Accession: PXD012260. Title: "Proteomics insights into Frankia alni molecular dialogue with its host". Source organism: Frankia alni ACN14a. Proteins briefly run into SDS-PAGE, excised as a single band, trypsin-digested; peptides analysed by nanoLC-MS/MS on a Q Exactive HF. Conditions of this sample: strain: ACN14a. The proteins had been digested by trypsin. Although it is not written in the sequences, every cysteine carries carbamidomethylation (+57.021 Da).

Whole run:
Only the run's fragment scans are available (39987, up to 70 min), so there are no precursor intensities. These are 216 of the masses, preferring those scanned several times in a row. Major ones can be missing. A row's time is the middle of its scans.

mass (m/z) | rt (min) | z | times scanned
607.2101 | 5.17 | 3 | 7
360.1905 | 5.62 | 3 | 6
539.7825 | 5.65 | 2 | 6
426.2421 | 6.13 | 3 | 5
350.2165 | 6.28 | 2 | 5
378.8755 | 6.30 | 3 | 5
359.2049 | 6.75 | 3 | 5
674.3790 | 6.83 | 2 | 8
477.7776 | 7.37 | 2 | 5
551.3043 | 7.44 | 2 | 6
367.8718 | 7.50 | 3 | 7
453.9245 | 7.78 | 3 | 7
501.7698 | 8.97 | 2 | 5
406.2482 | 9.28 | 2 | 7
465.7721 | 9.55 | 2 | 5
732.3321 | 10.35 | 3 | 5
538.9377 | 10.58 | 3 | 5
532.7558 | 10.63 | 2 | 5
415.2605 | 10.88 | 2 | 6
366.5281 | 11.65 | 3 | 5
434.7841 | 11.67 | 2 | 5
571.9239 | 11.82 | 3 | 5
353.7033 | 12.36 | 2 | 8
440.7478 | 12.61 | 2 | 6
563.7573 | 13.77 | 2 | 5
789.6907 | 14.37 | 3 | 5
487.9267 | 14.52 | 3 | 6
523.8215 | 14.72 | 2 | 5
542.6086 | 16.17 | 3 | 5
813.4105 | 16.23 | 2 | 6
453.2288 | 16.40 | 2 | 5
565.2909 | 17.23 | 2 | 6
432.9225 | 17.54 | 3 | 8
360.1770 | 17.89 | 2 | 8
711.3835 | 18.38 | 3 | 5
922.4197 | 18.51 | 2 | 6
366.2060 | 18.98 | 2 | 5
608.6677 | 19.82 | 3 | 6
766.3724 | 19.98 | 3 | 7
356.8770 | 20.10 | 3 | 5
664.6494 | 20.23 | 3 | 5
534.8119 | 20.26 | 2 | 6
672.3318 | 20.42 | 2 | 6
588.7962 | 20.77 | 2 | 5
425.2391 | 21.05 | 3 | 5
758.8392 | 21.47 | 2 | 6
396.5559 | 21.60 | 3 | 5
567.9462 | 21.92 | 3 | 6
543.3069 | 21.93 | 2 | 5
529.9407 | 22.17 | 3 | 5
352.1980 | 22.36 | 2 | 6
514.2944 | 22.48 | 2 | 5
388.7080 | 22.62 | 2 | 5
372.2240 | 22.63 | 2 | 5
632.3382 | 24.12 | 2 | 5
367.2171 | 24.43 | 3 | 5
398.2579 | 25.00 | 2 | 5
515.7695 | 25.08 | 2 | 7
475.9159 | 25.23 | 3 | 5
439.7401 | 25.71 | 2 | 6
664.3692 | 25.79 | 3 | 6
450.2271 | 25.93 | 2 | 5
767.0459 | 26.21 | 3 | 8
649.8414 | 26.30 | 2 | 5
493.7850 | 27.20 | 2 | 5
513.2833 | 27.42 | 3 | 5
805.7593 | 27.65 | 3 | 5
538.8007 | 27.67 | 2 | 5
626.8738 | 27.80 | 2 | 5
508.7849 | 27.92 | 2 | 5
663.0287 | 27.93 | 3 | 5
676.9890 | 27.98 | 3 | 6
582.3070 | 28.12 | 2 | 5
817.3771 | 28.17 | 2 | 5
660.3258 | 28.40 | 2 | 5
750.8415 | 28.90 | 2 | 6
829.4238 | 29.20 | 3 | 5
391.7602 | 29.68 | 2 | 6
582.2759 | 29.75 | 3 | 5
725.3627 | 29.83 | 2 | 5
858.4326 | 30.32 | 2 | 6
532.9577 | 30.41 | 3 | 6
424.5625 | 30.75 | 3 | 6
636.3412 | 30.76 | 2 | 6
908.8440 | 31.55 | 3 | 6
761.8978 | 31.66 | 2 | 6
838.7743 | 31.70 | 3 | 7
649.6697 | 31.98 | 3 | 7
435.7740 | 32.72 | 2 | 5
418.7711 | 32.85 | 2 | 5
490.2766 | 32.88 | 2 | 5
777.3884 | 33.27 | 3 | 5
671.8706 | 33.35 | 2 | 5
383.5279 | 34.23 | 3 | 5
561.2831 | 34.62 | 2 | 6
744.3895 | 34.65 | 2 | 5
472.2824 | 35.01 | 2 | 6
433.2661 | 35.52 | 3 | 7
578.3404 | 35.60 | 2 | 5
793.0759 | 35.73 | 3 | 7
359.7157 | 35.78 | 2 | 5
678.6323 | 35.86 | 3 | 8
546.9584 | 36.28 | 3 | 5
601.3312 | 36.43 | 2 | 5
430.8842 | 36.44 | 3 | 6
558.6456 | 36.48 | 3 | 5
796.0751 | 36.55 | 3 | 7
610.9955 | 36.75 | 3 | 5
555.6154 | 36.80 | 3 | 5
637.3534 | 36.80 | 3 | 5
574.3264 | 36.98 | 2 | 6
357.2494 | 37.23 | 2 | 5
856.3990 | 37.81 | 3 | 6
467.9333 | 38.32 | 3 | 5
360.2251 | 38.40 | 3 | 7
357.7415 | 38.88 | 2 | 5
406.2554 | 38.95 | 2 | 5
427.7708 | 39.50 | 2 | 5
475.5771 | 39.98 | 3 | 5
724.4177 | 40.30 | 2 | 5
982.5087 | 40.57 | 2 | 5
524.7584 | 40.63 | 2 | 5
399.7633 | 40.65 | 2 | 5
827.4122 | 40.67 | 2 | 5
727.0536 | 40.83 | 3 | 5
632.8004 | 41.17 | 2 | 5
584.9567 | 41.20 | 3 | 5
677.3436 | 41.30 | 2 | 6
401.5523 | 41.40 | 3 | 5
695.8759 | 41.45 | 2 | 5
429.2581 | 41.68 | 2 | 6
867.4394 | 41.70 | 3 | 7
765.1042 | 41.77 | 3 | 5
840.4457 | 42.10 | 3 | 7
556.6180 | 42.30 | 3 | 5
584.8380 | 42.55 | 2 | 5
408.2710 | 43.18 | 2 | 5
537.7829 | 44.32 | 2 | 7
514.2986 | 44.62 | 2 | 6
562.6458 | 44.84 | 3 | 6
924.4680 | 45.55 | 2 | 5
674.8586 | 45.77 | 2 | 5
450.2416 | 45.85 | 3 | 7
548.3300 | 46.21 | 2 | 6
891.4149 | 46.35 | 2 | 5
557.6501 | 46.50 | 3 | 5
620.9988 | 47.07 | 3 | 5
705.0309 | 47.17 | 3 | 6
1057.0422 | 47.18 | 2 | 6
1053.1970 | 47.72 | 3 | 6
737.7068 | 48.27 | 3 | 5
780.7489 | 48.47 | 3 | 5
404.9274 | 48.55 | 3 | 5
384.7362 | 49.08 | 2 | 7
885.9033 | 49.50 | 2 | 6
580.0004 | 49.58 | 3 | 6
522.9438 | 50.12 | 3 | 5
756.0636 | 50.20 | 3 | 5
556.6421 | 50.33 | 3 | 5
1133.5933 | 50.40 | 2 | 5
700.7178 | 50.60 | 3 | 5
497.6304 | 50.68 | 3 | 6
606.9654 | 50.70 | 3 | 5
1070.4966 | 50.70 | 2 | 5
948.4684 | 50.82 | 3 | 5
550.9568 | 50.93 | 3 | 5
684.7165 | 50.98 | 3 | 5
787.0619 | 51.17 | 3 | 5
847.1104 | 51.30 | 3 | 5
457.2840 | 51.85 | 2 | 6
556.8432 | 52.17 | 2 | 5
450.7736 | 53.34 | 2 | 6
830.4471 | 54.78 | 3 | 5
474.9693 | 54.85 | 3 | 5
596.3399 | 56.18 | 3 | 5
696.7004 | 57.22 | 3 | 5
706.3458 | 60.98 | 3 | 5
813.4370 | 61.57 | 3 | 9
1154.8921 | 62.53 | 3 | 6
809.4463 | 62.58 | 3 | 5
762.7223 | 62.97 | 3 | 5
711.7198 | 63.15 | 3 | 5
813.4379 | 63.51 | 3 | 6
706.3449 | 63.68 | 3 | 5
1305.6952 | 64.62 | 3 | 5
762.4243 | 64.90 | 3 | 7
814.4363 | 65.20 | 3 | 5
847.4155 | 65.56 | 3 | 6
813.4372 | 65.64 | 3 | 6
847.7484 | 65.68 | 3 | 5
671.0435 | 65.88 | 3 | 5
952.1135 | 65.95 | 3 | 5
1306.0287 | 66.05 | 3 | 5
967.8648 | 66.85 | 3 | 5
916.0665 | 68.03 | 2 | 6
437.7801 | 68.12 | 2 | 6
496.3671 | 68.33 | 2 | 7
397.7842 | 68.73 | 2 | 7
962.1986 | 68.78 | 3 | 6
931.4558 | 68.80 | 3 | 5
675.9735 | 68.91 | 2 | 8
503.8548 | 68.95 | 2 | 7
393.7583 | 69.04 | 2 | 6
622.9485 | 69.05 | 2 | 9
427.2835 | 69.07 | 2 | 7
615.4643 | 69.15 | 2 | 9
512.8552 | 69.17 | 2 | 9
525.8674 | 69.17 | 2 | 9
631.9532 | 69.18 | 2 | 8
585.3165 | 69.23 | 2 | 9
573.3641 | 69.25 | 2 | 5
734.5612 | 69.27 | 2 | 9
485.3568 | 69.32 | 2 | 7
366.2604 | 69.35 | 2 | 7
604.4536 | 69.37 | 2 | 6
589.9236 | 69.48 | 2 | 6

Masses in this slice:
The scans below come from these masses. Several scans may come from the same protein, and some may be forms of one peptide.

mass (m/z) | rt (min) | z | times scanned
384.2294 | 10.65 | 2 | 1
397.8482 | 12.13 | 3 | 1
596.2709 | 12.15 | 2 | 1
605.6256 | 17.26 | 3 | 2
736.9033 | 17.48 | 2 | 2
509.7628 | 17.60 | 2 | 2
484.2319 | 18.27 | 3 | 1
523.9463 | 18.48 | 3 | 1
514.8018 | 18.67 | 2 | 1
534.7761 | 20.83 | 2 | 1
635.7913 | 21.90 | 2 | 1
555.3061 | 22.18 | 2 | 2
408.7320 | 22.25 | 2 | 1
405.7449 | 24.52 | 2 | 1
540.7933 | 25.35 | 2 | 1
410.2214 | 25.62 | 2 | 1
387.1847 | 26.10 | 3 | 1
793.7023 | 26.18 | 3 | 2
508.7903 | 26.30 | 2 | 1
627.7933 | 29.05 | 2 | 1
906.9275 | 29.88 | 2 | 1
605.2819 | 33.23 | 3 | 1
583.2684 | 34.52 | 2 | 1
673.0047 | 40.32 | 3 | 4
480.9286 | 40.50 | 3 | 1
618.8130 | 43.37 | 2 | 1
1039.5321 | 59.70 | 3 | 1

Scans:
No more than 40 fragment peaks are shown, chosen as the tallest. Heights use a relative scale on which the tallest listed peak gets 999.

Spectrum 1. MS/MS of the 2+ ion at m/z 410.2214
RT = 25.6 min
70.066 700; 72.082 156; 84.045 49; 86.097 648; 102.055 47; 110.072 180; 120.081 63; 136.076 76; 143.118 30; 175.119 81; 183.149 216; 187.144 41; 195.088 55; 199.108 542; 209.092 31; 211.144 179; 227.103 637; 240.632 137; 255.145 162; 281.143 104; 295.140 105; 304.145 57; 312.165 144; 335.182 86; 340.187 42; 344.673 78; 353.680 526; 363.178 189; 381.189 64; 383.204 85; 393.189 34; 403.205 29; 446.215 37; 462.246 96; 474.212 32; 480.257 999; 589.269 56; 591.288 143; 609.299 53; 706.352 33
Candidate peptides:
- LPEPAGHV | 0.99
Assigned peaks: 70.066 (imm. P), 72.082 (imm. V), 84.045 (imm. E-H2O), 86.097 (imm. L/I), 102.055 (imm. E), 110.072 (imm. H), 183.149 (a2), 195.088 (internal GH), 199.108 (internal PE-CO), 209.092 (internal PE-H2O), 211.144 (b2), 227.103 (internal PE), 240.632 (y5++), 255.145 (y2), 312.165 (y3), 340.187 (b3), 344.673 (y7-H2O++), 353.680 (y7++), 363.178 (internal PAGH), 383.204 (y4), 480.257 (y5), 589.269 (internal PEPAGH), 591.288 (y6-H2O), 609.299 (y6), 706.352 (y7)

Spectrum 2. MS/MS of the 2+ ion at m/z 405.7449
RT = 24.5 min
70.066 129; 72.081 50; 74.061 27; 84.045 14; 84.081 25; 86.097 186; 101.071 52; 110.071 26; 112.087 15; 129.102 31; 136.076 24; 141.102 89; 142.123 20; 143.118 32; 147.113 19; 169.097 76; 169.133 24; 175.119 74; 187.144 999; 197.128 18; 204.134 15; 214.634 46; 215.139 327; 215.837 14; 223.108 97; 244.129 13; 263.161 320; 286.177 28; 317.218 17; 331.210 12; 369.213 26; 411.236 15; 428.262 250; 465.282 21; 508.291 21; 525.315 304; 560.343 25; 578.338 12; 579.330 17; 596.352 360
Candidate peptides:
- TIAPPVGR | 0.99
Assigned peaks: 70.066 (imm. P), 72.081 (imm. V), 74.061 (a1), 86.097 (imm. L/I), 112.087 (imm. R-NH3), 141.102 (internal AP-CO), 169.097 (internal AP), 175.119 (y1), 187.144 (a2), 197.128 (b2-H2O), 214.634 (y4++), 215.139 (b2), 263.161 (y5++), 286.177 (b3), 331.210 (y3), 411.236 (y4-NH3), 428.262 (y4), 508.291 (y5-NH3), 525.315 (y5), 579.330 (y6-NH3), 596.352 (y6)

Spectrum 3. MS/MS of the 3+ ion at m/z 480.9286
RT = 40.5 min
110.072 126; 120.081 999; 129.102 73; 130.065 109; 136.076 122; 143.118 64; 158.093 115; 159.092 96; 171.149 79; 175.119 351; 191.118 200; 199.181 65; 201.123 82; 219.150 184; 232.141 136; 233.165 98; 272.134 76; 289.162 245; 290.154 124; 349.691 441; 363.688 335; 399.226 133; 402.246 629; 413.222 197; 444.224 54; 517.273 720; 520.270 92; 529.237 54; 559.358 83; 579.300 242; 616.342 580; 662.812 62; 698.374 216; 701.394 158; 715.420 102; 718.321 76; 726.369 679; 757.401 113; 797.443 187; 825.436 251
Candidate peptides:
- HRDLGFVVDLGGR | 0.99
Assigned peaks: 110.072 (imm. H), 120.081 (imm. F), 158.093 (y1-NH3), 175.119 (y1), 232.141 (y2), 272.134 (y3-NH3), 289.162 (y3), 290.154 (b5++), 363.688 (b6++), 402.246 (y4), 413.222 (b7++), 517.273 (y5), 520.270 (b9++), 579.300 (b5), 616.342 (y6), 698.374 (a6), 726.369 (b6), 797.443 (a7), 825.436 (b7)

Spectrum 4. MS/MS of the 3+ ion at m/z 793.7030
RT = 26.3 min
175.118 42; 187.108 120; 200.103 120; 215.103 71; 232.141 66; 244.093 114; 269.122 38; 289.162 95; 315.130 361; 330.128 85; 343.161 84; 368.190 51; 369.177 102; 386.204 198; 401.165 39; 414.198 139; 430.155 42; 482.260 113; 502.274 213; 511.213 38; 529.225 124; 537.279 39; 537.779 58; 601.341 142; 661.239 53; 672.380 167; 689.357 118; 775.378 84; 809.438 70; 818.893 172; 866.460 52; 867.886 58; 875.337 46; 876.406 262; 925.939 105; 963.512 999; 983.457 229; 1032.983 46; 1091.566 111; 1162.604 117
Candidate peptides:
- AGADVDVDSGDSQAQPGHAVGGVGGR | 0.99
Assigned peaks: 175.118 (y1), 187.108 (internal DV-CO), 200.103 (b3), 215.103 (internal DV), 232.141 (y2), 244.093 (internal GAD), 289.162 (y3), 315.130 (b4), 330.128 (internal DVD), 343.161 (internal GADV), 386.204 (a5), 401.165 (internal ADVD), 414.198 (b5), 482.260 (y11++), 502.274 (y6), 511.213 (b6-H2O), 529.225 (b6), 537.779 (y12-NH3++), 601.341 (y7), 672.380 (y8), 689.357 (y15++), 775.378 (y17++), 809.438 (y9), 818.893 (y18++), 866.460 (y10), 867.886 (y19-NH3++), 876.406 (y19++), 925.939 (y20++), 963.512 (y11), 983.457 (y21++), 1032.983 (y22++), 1091.566 (y12), 1162.604 (y13)

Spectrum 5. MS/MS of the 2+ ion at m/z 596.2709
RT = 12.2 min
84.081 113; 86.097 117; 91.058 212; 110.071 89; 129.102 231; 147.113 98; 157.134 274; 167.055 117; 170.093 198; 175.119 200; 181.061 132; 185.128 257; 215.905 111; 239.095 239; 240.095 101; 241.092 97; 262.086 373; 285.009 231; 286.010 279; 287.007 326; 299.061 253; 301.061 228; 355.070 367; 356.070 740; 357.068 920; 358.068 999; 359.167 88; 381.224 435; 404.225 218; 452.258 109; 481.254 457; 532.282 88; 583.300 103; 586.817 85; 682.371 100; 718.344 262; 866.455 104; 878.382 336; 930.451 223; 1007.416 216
Candidate peptides:
- NM[Oxidation]TM[Oxidation]VMAPHK | 0.99
Assigned peaks: 84.081 (imm. K-NH3), 110.071 (imm. H), 129.102 (y1-H2O), 147.113 (y1), 262.086 (b2), 381.224 (y3), 452.258 (y4), 583.300 (y5), 682.371 (y6), 866.455 (y8-CH4SO), 930.451 (y8)

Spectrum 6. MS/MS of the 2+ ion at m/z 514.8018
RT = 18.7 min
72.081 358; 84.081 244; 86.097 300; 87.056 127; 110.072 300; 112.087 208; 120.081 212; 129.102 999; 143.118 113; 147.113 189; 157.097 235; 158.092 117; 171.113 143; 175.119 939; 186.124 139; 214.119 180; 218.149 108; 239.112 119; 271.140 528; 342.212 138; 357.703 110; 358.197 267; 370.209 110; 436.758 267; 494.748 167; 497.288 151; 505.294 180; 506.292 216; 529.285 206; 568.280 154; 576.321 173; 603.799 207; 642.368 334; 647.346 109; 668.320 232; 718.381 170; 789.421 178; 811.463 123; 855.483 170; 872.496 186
Candidate peptides:
- GVNVLNTRR | 0.99
Assigned peaks: 72.081 (imm. V), 86.097 (imm. L/I), 87.056 (imm. N), 112.087 (imm. R-NH3), 129.102 (a2), 157.097 (b2), 158.092 (y1-NH3), 175.119 (y1), 186.124 (internal VN-CO), 214.119 (internal VN), 271.140 (b3), 342.212 (a4), 370.209 (b4), 436.758 (y7++), 506.292 (p-NH3++), 529.285 (y4-NH3), 642.368 (y5-NH3), 855.483 (y7-NH3)

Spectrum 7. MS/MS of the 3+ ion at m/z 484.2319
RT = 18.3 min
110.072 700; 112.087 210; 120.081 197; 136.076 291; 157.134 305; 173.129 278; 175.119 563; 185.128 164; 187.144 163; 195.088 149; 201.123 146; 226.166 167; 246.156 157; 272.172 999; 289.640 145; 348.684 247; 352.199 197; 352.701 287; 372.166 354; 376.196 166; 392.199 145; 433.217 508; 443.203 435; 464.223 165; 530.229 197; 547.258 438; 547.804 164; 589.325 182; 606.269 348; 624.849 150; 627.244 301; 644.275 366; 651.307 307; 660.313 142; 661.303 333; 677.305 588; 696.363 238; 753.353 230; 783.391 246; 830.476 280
Candidate peptides:
- AYHAYALNNGSNR | 0.99
Assigned peaks: 110.072 (imm. H), 112.087 (imm. R-NH3), 136.076 (imm. Y), 157.134 (internal AL-CO), 175.119 (y1), 185.128 (internal AL), 372.166 (b3), 376.196 (y3), 433.217 (y4), 443.203 (b4), 530.229 (y5-NH3), 547.258 (y5), 606.269 (b5), 644.275 (y6-NH3), 661.303 (y6), 677.305 (b6)

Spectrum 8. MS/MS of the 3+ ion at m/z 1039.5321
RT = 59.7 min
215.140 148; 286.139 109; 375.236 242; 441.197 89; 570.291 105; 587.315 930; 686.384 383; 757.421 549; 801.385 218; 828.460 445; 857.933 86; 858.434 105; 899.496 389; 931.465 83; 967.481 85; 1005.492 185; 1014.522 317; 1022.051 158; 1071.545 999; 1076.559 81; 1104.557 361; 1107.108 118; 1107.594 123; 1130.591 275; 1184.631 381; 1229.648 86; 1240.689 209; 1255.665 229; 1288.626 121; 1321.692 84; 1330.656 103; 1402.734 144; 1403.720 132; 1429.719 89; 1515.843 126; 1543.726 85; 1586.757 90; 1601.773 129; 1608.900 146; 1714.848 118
Candidate peptides:
- LVVDDCFRVPEVDGLFALGDAAAVPDVTR | 0.99
Assigned peaks: 286.139 (internal DGL), 375.236 (y3), 441.197 (internal PEVD), 570.291 (y5-NH3), 587.315 (y5), 686.384 (y6), 757.421 (y7), 801.385 (b14++), 828.460 (y8), 857.933 (b15++), 858.434 (b15++ iso1), 899.496 (y9), 931.465 (b16++), 1005.492 (b8), 1014.522 (y10), 1071.545 (y11), 1076.559 (a9), 1104.557 (b9), 1184.631 (y12), 1255.665 (y13), 1330.656 (b11), 1402.734 (y14), 1429.719 (b12), 1601.773 (b14), 1714.848 (b15)

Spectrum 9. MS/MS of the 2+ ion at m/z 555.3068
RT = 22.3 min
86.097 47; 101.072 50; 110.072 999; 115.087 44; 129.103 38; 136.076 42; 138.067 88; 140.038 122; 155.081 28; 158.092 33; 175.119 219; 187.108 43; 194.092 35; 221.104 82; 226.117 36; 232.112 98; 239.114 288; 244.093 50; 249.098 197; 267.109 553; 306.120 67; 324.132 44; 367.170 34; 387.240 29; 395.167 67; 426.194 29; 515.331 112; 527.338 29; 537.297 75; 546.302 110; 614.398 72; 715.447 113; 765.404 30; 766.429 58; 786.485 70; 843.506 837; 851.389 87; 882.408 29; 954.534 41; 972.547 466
Candidate peptides:
- HEGATVGLAVR | 0.99
Assigned peaks: 86.097 (imm. L/I), 110.072 (imm. H), 158.092 (y1-NH3), 175.119 (y1), 239.114 (a2), 249.098 (b2-H2O), 267.109 (b2), 306.120 (b3-H2O), 324.132 (b3), 367.170 (a4), 395.167 (b4), 515.331 (y5), 546.302 (p-H2O++), 614.398 (y6), 715.447 (y7), 786.485 (y8), 843.506 (y9), 954.534 (y10-H2O), 972.547 (y10)

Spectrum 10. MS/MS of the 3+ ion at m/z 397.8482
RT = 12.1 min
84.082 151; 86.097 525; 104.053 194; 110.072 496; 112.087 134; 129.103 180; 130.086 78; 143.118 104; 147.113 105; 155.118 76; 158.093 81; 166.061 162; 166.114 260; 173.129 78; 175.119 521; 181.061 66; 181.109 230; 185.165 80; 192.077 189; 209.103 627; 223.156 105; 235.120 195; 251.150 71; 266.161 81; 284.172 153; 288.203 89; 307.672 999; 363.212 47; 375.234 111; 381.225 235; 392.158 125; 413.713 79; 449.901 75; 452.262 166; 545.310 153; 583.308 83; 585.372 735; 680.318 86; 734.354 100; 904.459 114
The same neutral mass as scan 5, at another charge and at about the same time. Shared peaks include that scan's y1, y3, y4 and y5.
Candidate peptides:
- NM[Oxidation]TM[Oxidation]VMAPHK | 0.65
- NMTM[Oxidation]VM[Oxidation]APHK | 0.25
- NM[Oxidation]TMVM[Oxidation]APHK | 0.05
Assigned peaks under the best match: 84.082 (imm. K-NH3), 104.053 (imm. M), 110.072 (imm. H), 129.103 (y1-H2O), 130.086 (y1-NH3), 147.113 (y1), 266.161 (y2-H2O), 284.172 (y2), 363.212 (y3-H2O), 381.225 (y3), 452.262 (y4), 583.308 (y5)

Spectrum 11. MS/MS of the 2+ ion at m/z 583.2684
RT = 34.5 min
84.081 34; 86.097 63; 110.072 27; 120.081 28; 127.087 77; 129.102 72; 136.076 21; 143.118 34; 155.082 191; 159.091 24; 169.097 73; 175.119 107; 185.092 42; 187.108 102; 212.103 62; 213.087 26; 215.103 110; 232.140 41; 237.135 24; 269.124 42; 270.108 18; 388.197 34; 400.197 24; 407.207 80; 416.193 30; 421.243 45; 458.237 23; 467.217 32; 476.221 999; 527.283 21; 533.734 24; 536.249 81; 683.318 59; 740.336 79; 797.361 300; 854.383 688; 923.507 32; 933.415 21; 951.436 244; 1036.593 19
Candidate peptides:
- VDPGGGFETMR | 0.99
Assigned peaks: 120.081 (imm. F), 127.087 (internal PG-CO), 155.082 (internal PG), 175.119 (y1), 185.092 (internal DP-CO), 187.108 (a2), 212.103 (internal PGG), 213.087 (internal DP), 215.103 (b2), 269.124 (internal PGGG), 270.108 (internal DPG), 407.207 (y3), 416.193 (internal PGGGF), 467.217 (y9-H2O++), 476.221 (y9++), 533.734 (y10++), 536.249 (y4), 683.318 (y5), 740.336 (y6), 797.361 (y7), 854.383 (y8), 951.436 (y9)

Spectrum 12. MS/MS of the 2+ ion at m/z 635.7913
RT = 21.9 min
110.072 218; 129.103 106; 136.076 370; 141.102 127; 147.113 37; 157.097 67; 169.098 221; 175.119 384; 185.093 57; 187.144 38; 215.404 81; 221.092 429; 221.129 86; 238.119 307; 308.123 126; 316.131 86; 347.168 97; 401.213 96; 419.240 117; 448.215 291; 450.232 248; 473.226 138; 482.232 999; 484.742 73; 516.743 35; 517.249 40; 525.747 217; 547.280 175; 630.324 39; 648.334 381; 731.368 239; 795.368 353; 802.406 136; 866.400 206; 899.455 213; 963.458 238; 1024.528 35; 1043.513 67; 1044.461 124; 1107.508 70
Candidate peptides:
- YGSPAM[Oxidation]TVTGDR | 0.99
Assigned peaks: 136.076 (imm. Y), 141.102 (internal PA-CO), 157.097 (internal SP-CO), 169.098 (internal PA), 175.119 (y1), 185.093 (internal SP), 221.092 (b2), 308.123 (b3), 316.131 (internal PAM[Oxidation]), 347.168 (y3), 448.215 (y4), 450.232 (y9-CH4SO++), 473.226 (y9-H2O++), 482.232 (y9++), 516.743 (y10-H2O++), 517.249 (y10-H2O++ iso1), 525.747 (y10++), 547.280 (y5), 630.324 (y6-H2O), 648.334 (y6), 731.368 (y7-CH4SO), 795.368 (y7), 802.406 (y8-CH4SO), 866.400 (y8), 899.455 (y9-CH4SO), 963.458 (y9), 1043.513 (y11-CH4SO), 1107.508 (y11)

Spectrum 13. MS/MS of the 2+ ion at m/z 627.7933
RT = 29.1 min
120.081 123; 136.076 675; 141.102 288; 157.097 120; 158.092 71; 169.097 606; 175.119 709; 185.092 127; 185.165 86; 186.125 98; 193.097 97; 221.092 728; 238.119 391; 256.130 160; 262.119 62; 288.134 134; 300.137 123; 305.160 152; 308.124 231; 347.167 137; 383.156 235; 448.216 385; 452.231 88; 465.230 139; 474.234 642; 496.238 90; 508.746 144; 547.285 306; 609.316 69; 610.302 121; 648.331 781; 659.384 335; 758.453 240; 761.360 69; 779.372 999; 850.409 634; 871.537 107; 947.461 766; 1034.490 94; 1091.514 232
Compared with scan 12, the neutral mass is about 16.00 Da lighter. Recurring here: scan 12's b2, b3, y1, y3, y4, y5 and y6. Moved by the same mass, divided by the ion's charge: that scan's y7 to 779.372, y8 to 850.409, y9 to 947.461, y9++ to 474.234, y11 to 1091.514.
Candidate peptides:
- YGSPAMTVTGDR | 0.99
Assigned peaks: 136.076 (imm. Y), 141.102 (internal PA-CO), 157.097 (internal SP-CO), 158.092 (y1-NH3), 169.097 (internal PA), 175.119 (y1), 185.092 (internal SP), 193.097 (a2), 221.092 (b2), 238.119 (internal SPA-H2O), 256.130 (internal SPA), 300.137 (internal PAM), 308.124 (b3), 347.167 (y3), 448.216 (y4), 465.230 (y9-H2O++), 474.234 (y9++), 508.746 (y10-H2O++), 547.285 (y5), 648.331 (y6), 761.360 (y7-H2O), 779.372 (y7), 850.409 (y8), 947.461 (y9), 1034.490 (y10), 1091.514 (y11)

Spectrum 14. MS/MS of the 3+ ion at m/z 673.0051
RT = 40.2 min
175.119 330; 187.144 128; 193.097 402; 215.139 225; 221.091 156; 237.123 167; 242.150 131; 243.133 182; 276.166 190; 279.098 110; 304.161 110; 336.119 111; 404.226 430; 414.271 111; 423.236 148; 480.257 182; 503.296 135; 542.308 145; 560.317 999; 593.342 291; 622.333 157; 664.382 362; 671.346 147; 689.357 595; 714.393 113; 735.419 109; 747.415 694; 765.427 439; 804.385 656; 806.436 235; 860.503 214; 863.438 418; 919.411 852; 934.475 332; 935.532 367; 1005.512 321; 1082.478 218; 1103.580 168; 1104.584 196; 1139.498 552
Candidate peptides:
- TALHGLATIGYDDEGVQTR | 0.99
Assigned peaks: 175.119 (y1), 187.144 (internal TI-CO), 193.097 (internal GY-CO), 215.139 (internal TI), 221.091 (internal GY), 242.150 (internal GLA), 276.166 (y2), 279.098 (internal YD), 336.119 (internal GYD), 404.226 (y3), 423.236 (b4), 480.257 (b5), 503.296 (y4), 542.308 (y5-H2O), 560.317 (y5), 593.342 (b6), 664.382 (b7), 671.346 (y6-H2O), 689.357 (y6), 747.415 (b8-H2O), 765.427 (b8), 804.385 (y7), 860.503 (b9-H2O), 919.411 (y8), 935.532 (b10), 1082.478 (y9), 1139.498 (y10)

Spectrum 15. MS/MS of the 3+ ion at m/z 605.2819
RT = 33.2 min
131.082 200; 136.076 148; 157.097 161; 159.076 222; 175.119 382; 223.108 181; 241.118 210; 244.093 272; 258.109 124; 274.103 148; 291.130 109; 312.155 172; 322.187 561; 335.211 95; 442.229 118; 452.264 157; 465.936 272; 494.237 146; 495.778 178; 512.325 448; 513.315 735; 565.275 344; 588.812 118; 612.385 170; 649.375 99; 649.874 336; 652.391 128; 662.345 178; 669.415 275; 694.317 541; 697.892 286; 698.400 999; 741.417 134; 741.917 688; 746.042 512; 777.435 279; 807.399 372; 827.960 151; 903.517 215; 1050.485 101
Candidate peptides:
- SN[Deamidated]GCAFADSPGHVPIQR | 0.90
Assigned peaks: 175.119 (y1), 452.264 (y8++), 495.778 (y9++), 513.315 (y4), 588.812 (y11++), 612.385 (y5), 662.345 (y12++), 903.517 (y8)

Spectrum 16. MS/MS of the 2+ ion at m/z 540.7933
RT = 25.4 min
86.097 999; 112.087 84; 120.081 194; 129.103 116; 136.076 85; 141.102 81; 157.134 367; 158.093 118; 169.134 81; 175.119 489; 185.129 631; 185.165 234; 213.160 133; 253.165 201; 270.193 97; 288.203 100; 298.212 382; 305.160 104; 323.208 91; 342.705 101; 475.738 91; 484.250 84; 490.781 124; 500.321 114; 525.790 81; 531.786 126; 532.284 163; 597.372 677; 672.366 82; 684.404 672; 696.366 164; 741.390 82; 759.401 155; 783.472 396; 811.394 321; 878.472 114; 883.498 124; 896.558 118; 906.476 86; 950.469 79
Candidate peptides:
- LRDSSLSFR | 0.99
Assigned peaks: 86.097 (imm. L/I), 112.087 (imm. R-NH3), 120.081 (imm. F), 158.093 (y1-NH3), 175.119 (y1), 253.165 (b2-NH3), 270.193 (b2), 305.160 (y2-NH3), 475.738 (y8-NH3++), 484.250 (y8++), 531.786 (p-H2O++), 532.284 (p-NH3++), 672.366 (b6), 696.366 (y6), 741.390 (b7-H2O), 759.401 (b7), 811.394 (y7), 878.472 (a8), 906.476 (b8), 950.469 (y8-NH3)
Another precursor seems to contribute: ALIVSPPKAGK, 2+, precursor 540.84. Ions: 185.129 (b2), 298.212 (b3), 500.321 (y5), 597.372 (y6), 684.404 (y7), 783.472 (y8), 896.558 (y9)

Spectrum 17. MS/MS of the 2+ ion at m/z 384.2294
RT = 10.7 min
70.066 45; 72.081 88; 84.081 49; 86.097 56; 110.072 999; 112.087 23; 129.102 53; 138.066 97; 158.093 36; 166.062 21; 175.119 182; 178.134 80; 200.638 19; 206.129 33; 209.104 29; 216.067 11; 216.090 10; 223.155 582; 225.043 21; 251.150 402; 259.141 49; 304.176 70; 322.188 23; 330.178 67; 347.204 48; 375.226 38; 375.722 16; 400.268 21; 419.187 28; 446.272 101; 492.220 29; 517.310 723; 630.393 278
Candidate peptides:
- HLAVATR | 0.99
Assigned peaks: 72.081 (imm. V), 86.097 (imm. L/I), 110.072 (imm. H), 112.087 (imm. R-NH3), 158.093 (y1-NH3), 175.119 (y1), 223.155 (a2), 251.150 (b2), 259.141 (y2-NH3), 304.176 (b3-H2O), 322.188 (b3), 330.178 (y3-NH3), 347.204 (y3), 375.226 (p-H2O++), 446.272 (y4), 517.310 (y5), 630.393 (y6)

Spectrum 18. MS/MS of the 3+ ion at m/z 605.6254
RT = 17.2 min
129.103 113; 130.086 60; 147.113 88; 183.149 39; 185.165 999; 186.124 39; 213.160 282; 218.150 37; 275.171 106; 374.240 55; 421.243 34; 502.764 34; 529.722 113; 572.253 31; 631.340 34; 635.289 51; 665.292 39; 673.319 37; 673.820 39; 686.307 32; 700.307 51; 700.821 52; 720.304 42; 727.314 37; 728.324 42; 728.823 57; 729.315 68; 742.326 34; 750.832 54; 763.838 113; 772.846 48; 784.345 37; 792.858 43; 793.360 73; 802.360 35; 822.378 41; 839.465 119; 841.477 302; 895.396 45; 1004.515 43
Candidate peptides: no confident match

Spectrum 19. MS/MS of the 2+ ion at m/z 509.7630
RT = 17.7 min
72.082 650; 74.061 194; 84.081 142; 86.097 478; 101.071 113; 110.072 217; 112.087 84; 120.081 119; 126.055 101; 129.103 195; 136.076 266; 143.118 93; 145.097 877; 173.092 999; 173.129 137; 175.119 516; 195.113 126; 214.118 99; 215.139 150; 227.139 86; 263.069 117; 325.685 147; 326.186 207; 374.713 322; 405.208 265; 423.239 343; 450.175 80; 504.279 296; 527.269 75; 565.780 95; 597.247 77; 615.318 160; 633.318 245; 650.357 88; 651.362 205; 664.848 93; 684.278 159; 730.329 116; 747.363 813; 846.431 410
Candidate peptides:
- TAVNEVTER | 0.99
Assigned peaks: 72.082 (imm. V), 74.061 (a1), 112.087 (imm. R-NH3), 145.097 (a2), 173.092 (b2), 175.119 (y1), 214.118 (internal VN), 405.208 (y3), 504.279 (y4), 633.318 (y5), 730.329 (y6-NH3), 747.363 (y6), 846.431 (y7)

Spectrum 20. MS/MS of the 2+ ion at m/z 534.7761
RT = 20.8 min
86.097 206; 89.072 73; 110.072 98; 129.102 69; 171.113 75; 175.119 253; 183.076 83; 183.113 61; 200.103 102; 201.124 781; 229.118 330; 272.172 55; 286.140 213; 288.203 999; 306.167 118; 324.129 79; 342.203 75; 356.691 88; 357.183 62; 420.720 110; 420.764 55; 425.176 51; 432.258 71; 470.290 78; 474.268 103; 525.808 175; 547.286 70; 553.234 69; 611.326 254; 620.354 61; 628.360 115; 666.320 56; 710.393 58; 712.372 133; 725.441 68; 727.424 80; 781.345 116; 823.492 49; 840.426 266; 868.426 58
Candidate peptides:
- DLGATHADIR | 0.99
Assigned peaks: 86.097 (imm. L/I), 110.072 (imm. H), 171.113 (internal LG), 175.119 (y1), 201.124 (a2), 229.118 (b2), 286.140 (b3), 288.203 (y2), 306.167 (y5++), 324.129 (internal HAD), 356.691 (y6++), 420.720 (y8++), 425.176 (internal THAD), 474.268 (y4), 611.326 (y5), 666.320 (b7), 712.372 (y6), 781.345 (b8), 840.426 (y8)

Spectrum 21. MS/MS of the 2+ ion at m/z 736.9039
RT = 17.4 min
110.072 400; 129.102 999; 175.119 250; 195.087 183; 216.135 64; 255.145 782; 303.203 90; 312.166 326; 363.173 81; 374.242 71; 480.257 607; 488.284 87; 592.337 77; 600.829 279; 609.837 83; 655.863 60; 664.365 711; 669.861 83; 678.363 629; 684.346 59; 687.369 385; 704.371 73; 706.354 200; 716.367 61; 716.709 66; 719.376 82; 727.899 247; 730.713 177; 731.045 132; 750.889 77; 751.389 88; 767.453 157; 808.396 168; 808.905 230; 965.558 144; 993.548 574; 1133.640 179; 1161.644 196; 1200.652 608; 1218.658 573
Relative to scan 1, this peptide measures about 653.37 Da heavier. Shared peaks include scan 1's y2, y3, y5 and y7. Moved by the same mass: scan 1's b3 to 993.548 (b9 here).
Candidate peptides:
- GSKPQRLPEPAGHV | 0.90
Assigned peaks: 110.072 (imm. H), 195.087 (internal GH), 216.135 (internal SK), 255.145 (y2), 312.166 (y3), 480.257 (y5), 600.829 (y11++), 609.837 (b12++), 655.863 (y12-H2O++), 678.363 (b13++), 706.354 (y7), 727.899 (p-H2O++), 767.453 (b7), 965.558 (a9), 993.548 (b9), 1133.640 (a11), 1161.644 (b11), 1200.652 (y11), 1218.658 (b12)

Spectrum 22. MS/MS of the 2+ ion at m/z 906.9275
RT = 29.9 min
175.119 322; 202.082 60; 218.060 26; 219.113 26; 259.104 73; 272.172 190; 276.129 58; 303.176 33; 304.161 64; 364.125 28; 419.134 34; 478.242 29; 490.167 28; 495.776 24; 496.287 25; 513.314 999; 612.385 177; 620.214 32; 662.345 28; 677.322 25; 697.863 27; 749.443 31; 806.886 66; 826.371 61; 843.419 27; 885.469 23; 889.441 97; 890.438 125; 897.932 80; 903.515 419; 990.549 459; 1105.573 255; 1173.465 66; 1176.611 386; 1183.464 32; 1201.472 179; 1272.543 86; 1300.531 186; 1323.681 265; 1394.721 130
Compared with scan 15, this peptide measures about 0.98 Da lighter. Recurring here: that scan's y1, y4, y5, y8, y9++ and y12++.
Candidate peptides:
- SNGCAFADSPGHVPIQR | 0.99
Assigned peaks: 175.119 (y1), 202.082 (b2), 218.060 (internal GC), 219.113 (internal AF), 259.104 (b3), 303.176 (y2), 419.134 (b4), 490.167 (b5), 495.776 (y9++), 496.287 (y4-NH3), 513.314 (y4), 612.385 (y5), 620.214 (b6-NH3), 662.345 (y12++), 697.863 (y13++), 749.443 (y6), 903.515 (y8), 990.549 (y9), 1105.573 (y10), 1176.611 (y11), 1183.464 (b12-H2O), 1201.472 (b12), 1272.543 (a13), 1300.531 (b13), 1323.681 (y12), 1394.721 (y13)

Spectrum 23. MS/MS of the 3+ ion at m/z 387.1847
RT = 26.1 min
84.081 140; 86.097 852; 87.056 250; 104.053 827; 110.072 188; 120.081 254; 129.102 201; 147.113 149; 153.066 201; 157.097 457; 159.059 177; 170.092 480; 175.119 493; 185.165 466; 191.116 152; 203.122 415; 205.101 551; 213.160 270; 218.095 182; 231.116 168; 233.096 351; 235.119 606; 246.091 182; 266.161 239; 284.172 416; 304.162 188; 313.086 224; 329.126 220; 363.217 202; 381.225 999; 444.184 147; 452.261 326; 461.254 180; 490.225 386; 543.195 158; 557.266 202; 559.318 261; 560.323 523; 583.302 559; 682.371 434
Against scan 5, this peptide measures about 31.99 Da lighter. Recurring here: that scan's y1, y3, y4, y5 and y6.
Candidate peptides:
- NMTMVMAPHK | 0.99
Assigned peaks: 84.081 (imm. K-NH3), 87.056 (a1), 104.053 (imm. M), 110.072 (imm. H), 129.102 (y1-H2O), 147.113 (y1), 191.116 (y3++), 218.095 (a2), 246.091 (b2), 266.161 (y2-H2O), 284.172 (y2), 329.126 (b3-H2O), 363.217 (y3-H2O), 381.225 (y3), 452.261 (y4), 583.302 (y5), 682.371 (y6)

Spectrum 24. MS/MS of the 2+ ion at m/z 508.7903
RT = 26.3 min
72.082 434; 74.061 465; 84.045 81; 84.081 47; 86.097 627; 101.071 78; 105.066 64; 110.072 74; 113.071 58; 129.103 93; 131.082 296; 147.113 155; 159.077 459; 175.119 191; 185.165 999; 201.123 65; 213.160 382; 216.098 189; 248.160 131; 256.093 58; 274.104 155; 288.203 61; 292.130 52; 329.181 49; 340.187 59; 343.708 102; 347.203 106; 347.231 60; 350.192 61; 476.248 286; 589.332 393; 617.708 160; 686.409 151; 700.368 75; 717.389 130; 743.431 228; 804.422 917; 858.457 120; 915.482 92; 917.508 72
Candidate peptides:
- VLSQIEATR | 0.99
Assigned peaks: 72.082 (imm. V), 74.061 (imm. T), 84.045 (imm. E-H2O), 86.097 (imm. L/I), 101.071 (imm. Q), 175.119 (y1), 185.165 (a2), 201.123 (internal LS), 213.160 (b2), 216.098 (internal SQ), 329.181 (internal LSQ), 347.203 (y3), 350.192 (y6-H2O++), 476.248 (y4), 589.332 (y5), 700.368 (y6-NH3), 717.389 (y6), 804.422 (y7), 917.508 (y8)

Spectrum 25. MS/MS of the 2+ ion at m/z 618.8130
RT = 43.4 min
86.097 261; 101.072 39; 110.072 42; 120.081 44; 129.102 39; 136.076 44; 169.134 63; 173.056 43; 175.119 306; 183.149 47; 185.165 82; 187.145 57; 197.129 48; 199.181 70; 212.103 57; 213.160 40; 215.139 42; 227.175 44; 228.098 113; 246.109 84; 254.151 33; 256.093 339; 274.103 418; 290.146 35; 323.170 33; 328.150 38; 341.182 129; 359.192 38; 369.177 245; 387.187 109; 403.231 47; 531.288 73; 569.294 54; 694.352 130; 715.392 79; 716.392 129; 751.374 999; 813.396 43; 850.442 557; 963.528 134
Candidate peptides:
- DGTLVGYQLDR | 0.99
Assigned peaks: 86.097 (imm. L/I), 101.072 (imm. Q), 136.076 (imm. Y), 173.056 (b2), 175.119 (y1), 185.165 (internal LV-CO), 187.145 (internal TL-CO), 197.129 (internal TL-H2O), 213.160 (internal LV), 215.139 (internal TL), 246.109 (a3), 256.093 (b3-H2O), 274.103 (b3), 290.146 (y2), 359.192 (a4), 369.177 (b4-H2O), 387.187 (b4), 403.231 (y3), 531.288 (y4), 694.352 (y5), 751.374 (y6), 850.442 (y7), 963.528 (y8)

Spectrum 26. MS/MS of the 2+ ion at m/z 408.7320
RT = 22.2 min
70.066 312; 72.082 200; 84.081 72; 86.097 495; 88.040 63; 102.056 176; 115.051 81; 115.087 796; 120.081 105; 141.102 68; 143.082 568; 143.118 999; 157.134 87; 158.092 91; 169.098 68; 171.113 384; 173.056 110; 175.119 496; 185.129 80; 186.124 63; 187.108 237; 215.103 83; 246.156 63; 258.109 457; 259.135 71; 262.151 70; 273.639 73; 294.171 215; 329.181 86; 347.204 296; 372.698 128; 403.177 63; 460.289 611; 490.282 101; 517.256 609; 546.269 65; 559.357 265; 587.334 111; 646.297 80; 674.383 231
Candidate peptides:
- AADVLTAR | 0.99
Assigned peaks: 72.082 (imm. V), 86.097 (imm. L/I), 88.040 (imm. D), 115.087 (a2), 143.082 (b2), 158.092 (y1-NH3), 175.119 (y1), 187.108 (internal DV-CO), 215.103 (internal DV), 246.156 (y2), 258.109 (b3), 329.181 (y6-NH3++), 347.204 (y3), 460.289 (y4), 559.357 (y5), 674.383 (y6)

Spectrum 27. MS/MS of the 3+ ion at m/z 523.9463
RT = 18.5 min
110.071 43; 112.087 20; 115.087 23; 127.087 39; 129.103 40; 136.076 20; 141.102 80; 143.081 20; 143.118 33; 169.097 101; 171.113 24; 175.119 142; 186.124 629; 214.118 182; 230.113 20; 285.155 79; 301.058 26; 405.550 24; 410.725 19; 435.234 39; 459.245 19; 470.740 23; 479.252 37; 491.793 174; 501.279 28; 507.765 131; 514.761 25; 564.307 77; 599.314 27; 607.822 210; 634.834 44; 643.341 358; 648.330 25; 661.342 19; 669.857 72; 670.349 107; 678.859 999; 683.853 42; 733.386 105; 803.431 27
Candidate peptides:
- NVAASLGHGTARPYR | 0.99
Assigned peaks: 110.071 (imm. H), 112.087 (imm. R-NH3), 115.087 (internal AA-CO), 136.076 (imm. Y), 143.081 (internal AA), 143.118 (internal VA-CO), 171.113 (internal VA), 175.119 (y1), 186.124 (a2), 214.118 (b2), 230.113 (internal AAS), 285.155 (b3), 410.725 (y7++), 435.234 (y3), 470.740 (y8-NH3++), 479.252 (y8++), 507.765 (y9++), 564.307 (y10++), 599.314 (y11-NH3++), 607.822 (y11++), 634.834 (y12-NH3++), 643.341 (y12++), 669.857 (y13-H2O++), 670.349 (y13-NH3++), 678.859 (y13++)

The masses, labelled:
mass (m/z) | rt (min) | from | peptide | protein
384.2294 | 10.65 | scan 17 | HLAVATR | FAD-dependent dehydrogenase putative signal peptide (Q0RHT6)
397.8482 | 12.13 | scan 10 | NM[Oxidation]TM[Oxidation]VMAPHK (site uncertain) | infC
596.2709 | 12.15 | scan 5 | NM[Oxidation]TM[Oxidation]VMAPHK | infC
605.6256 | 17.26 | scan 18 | no label | -
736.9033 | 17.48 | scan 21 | GSKPQRLPEPAGHV | infC
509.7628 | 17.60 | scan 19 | TAVNEVTER | FAD-dependent dehydrogenase putative signal peptide (Q0RHT6)
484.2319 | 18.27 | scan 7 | AYHAYALNNGSNR | FAD-dependent dehydrogenase putative signal peptide (Q0RHT6)
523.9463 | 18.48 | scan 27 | NVAASLGHGTARPYR | FAD-dependent dehydrogenase putative signal peptide (Q0RHT6)
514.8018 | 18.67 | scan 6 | GVNVLNTRR | Uncharacterized protein (Q0RBG6)
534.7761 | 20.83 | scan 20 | DLGATHADIR | Uncharacterized protein (Q0RBG6)
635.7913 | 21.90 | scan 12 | YGSPAM[Oxidation]TVTGDR | Uncharacterized protein (Q0RBG6)
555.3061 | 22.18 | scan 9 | HEGATVGLAVR | Uncharacterized protein (Q0RBG6)
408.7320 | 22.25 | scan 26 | AADVLTAR | FAD-dependent dehydrogenase putative signal peptide (Q0RHT6)
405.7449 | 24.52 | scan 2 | TIAPPVGR | Uncharacterized protein (Q0RBG6)
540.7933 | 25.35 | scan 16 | LRDSSLSFR | Uncharacterized protein (Q0RBG6)
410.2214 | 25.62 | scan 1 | LPEPAGHV | infC
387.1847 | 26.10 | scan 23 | NMTMVMAPHK | infC
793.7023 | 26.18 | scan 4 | AGADVDVDSGDSQAQPGHAVGGVGGR | FAD-dependent dehydrogenase putative signal peptide (Q0RHT6)
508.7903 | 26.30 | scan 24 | VLSQIEATR | Uncharacterized protein (Q0RBG6)
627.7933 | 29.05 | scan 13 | YGSPAMTVTGDR | Uncharacterized protein (Q0RBG6)
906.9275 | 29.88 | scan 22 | SNGCAFADSPGHVPIQR | Uncharacterized protein (Q0RBG6)
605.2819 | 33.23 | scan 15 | SN[Deamidated]GCAFADSPGHVPIQR | Uncharacterized protein (Q0RBG6)
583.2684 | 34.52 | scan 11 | VDPGGGFETMR | Uncharacterized protein (Q0RBG6)
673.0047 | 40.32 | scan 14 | TALHGLATIGYDDEGVQTR | Uncharacterized protein (Q0RBG6)
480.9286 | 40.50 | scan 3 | HRDLGFVVDLGGR | FAD-dependent dehydrogenase putative signal peptide (Q0RHT6)
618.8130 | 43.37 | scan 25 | DGTLVGYQLDR | Uncharacterized protein (Q0RBG6)
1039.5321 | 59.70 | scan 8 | LVVDDCFRVPEVDGLFALGDAAAVPDVTR | FAD-dependent dehydrogenase putative signal peptide (Q0RHT6)

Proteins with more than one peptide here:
- Scans 1, 5, 10, 21 and 23: 3 peptides of Translation initiation factor IF-3 (infC, Q0RF98). These scans cover residues 124-147 of its 147 residues.
- Scans 2, 6, 9, 11, 12, 13, 14, 15, 16, 20, 22, 24 and 25: 11 peptides of Uncharacterized protein (FRAAL6597, Q0RBG6). These scans cover residues 82-91, 95-103, 111-121, 240-267, 357-387, 394-404, 419-435 and 552-560 of its 564 residues.
- Scans 3, 4, 7, 8, 17, 19, 26 and 27: 8 peptides of FAD-dependent dehydrogenase putative signal peptide (FRAAL4295, Q0RHT6). These scans cover residues 79-85, 241-248, 256-264, 309-337, 359-386, 408-420 and 467-492 of its 492 residues.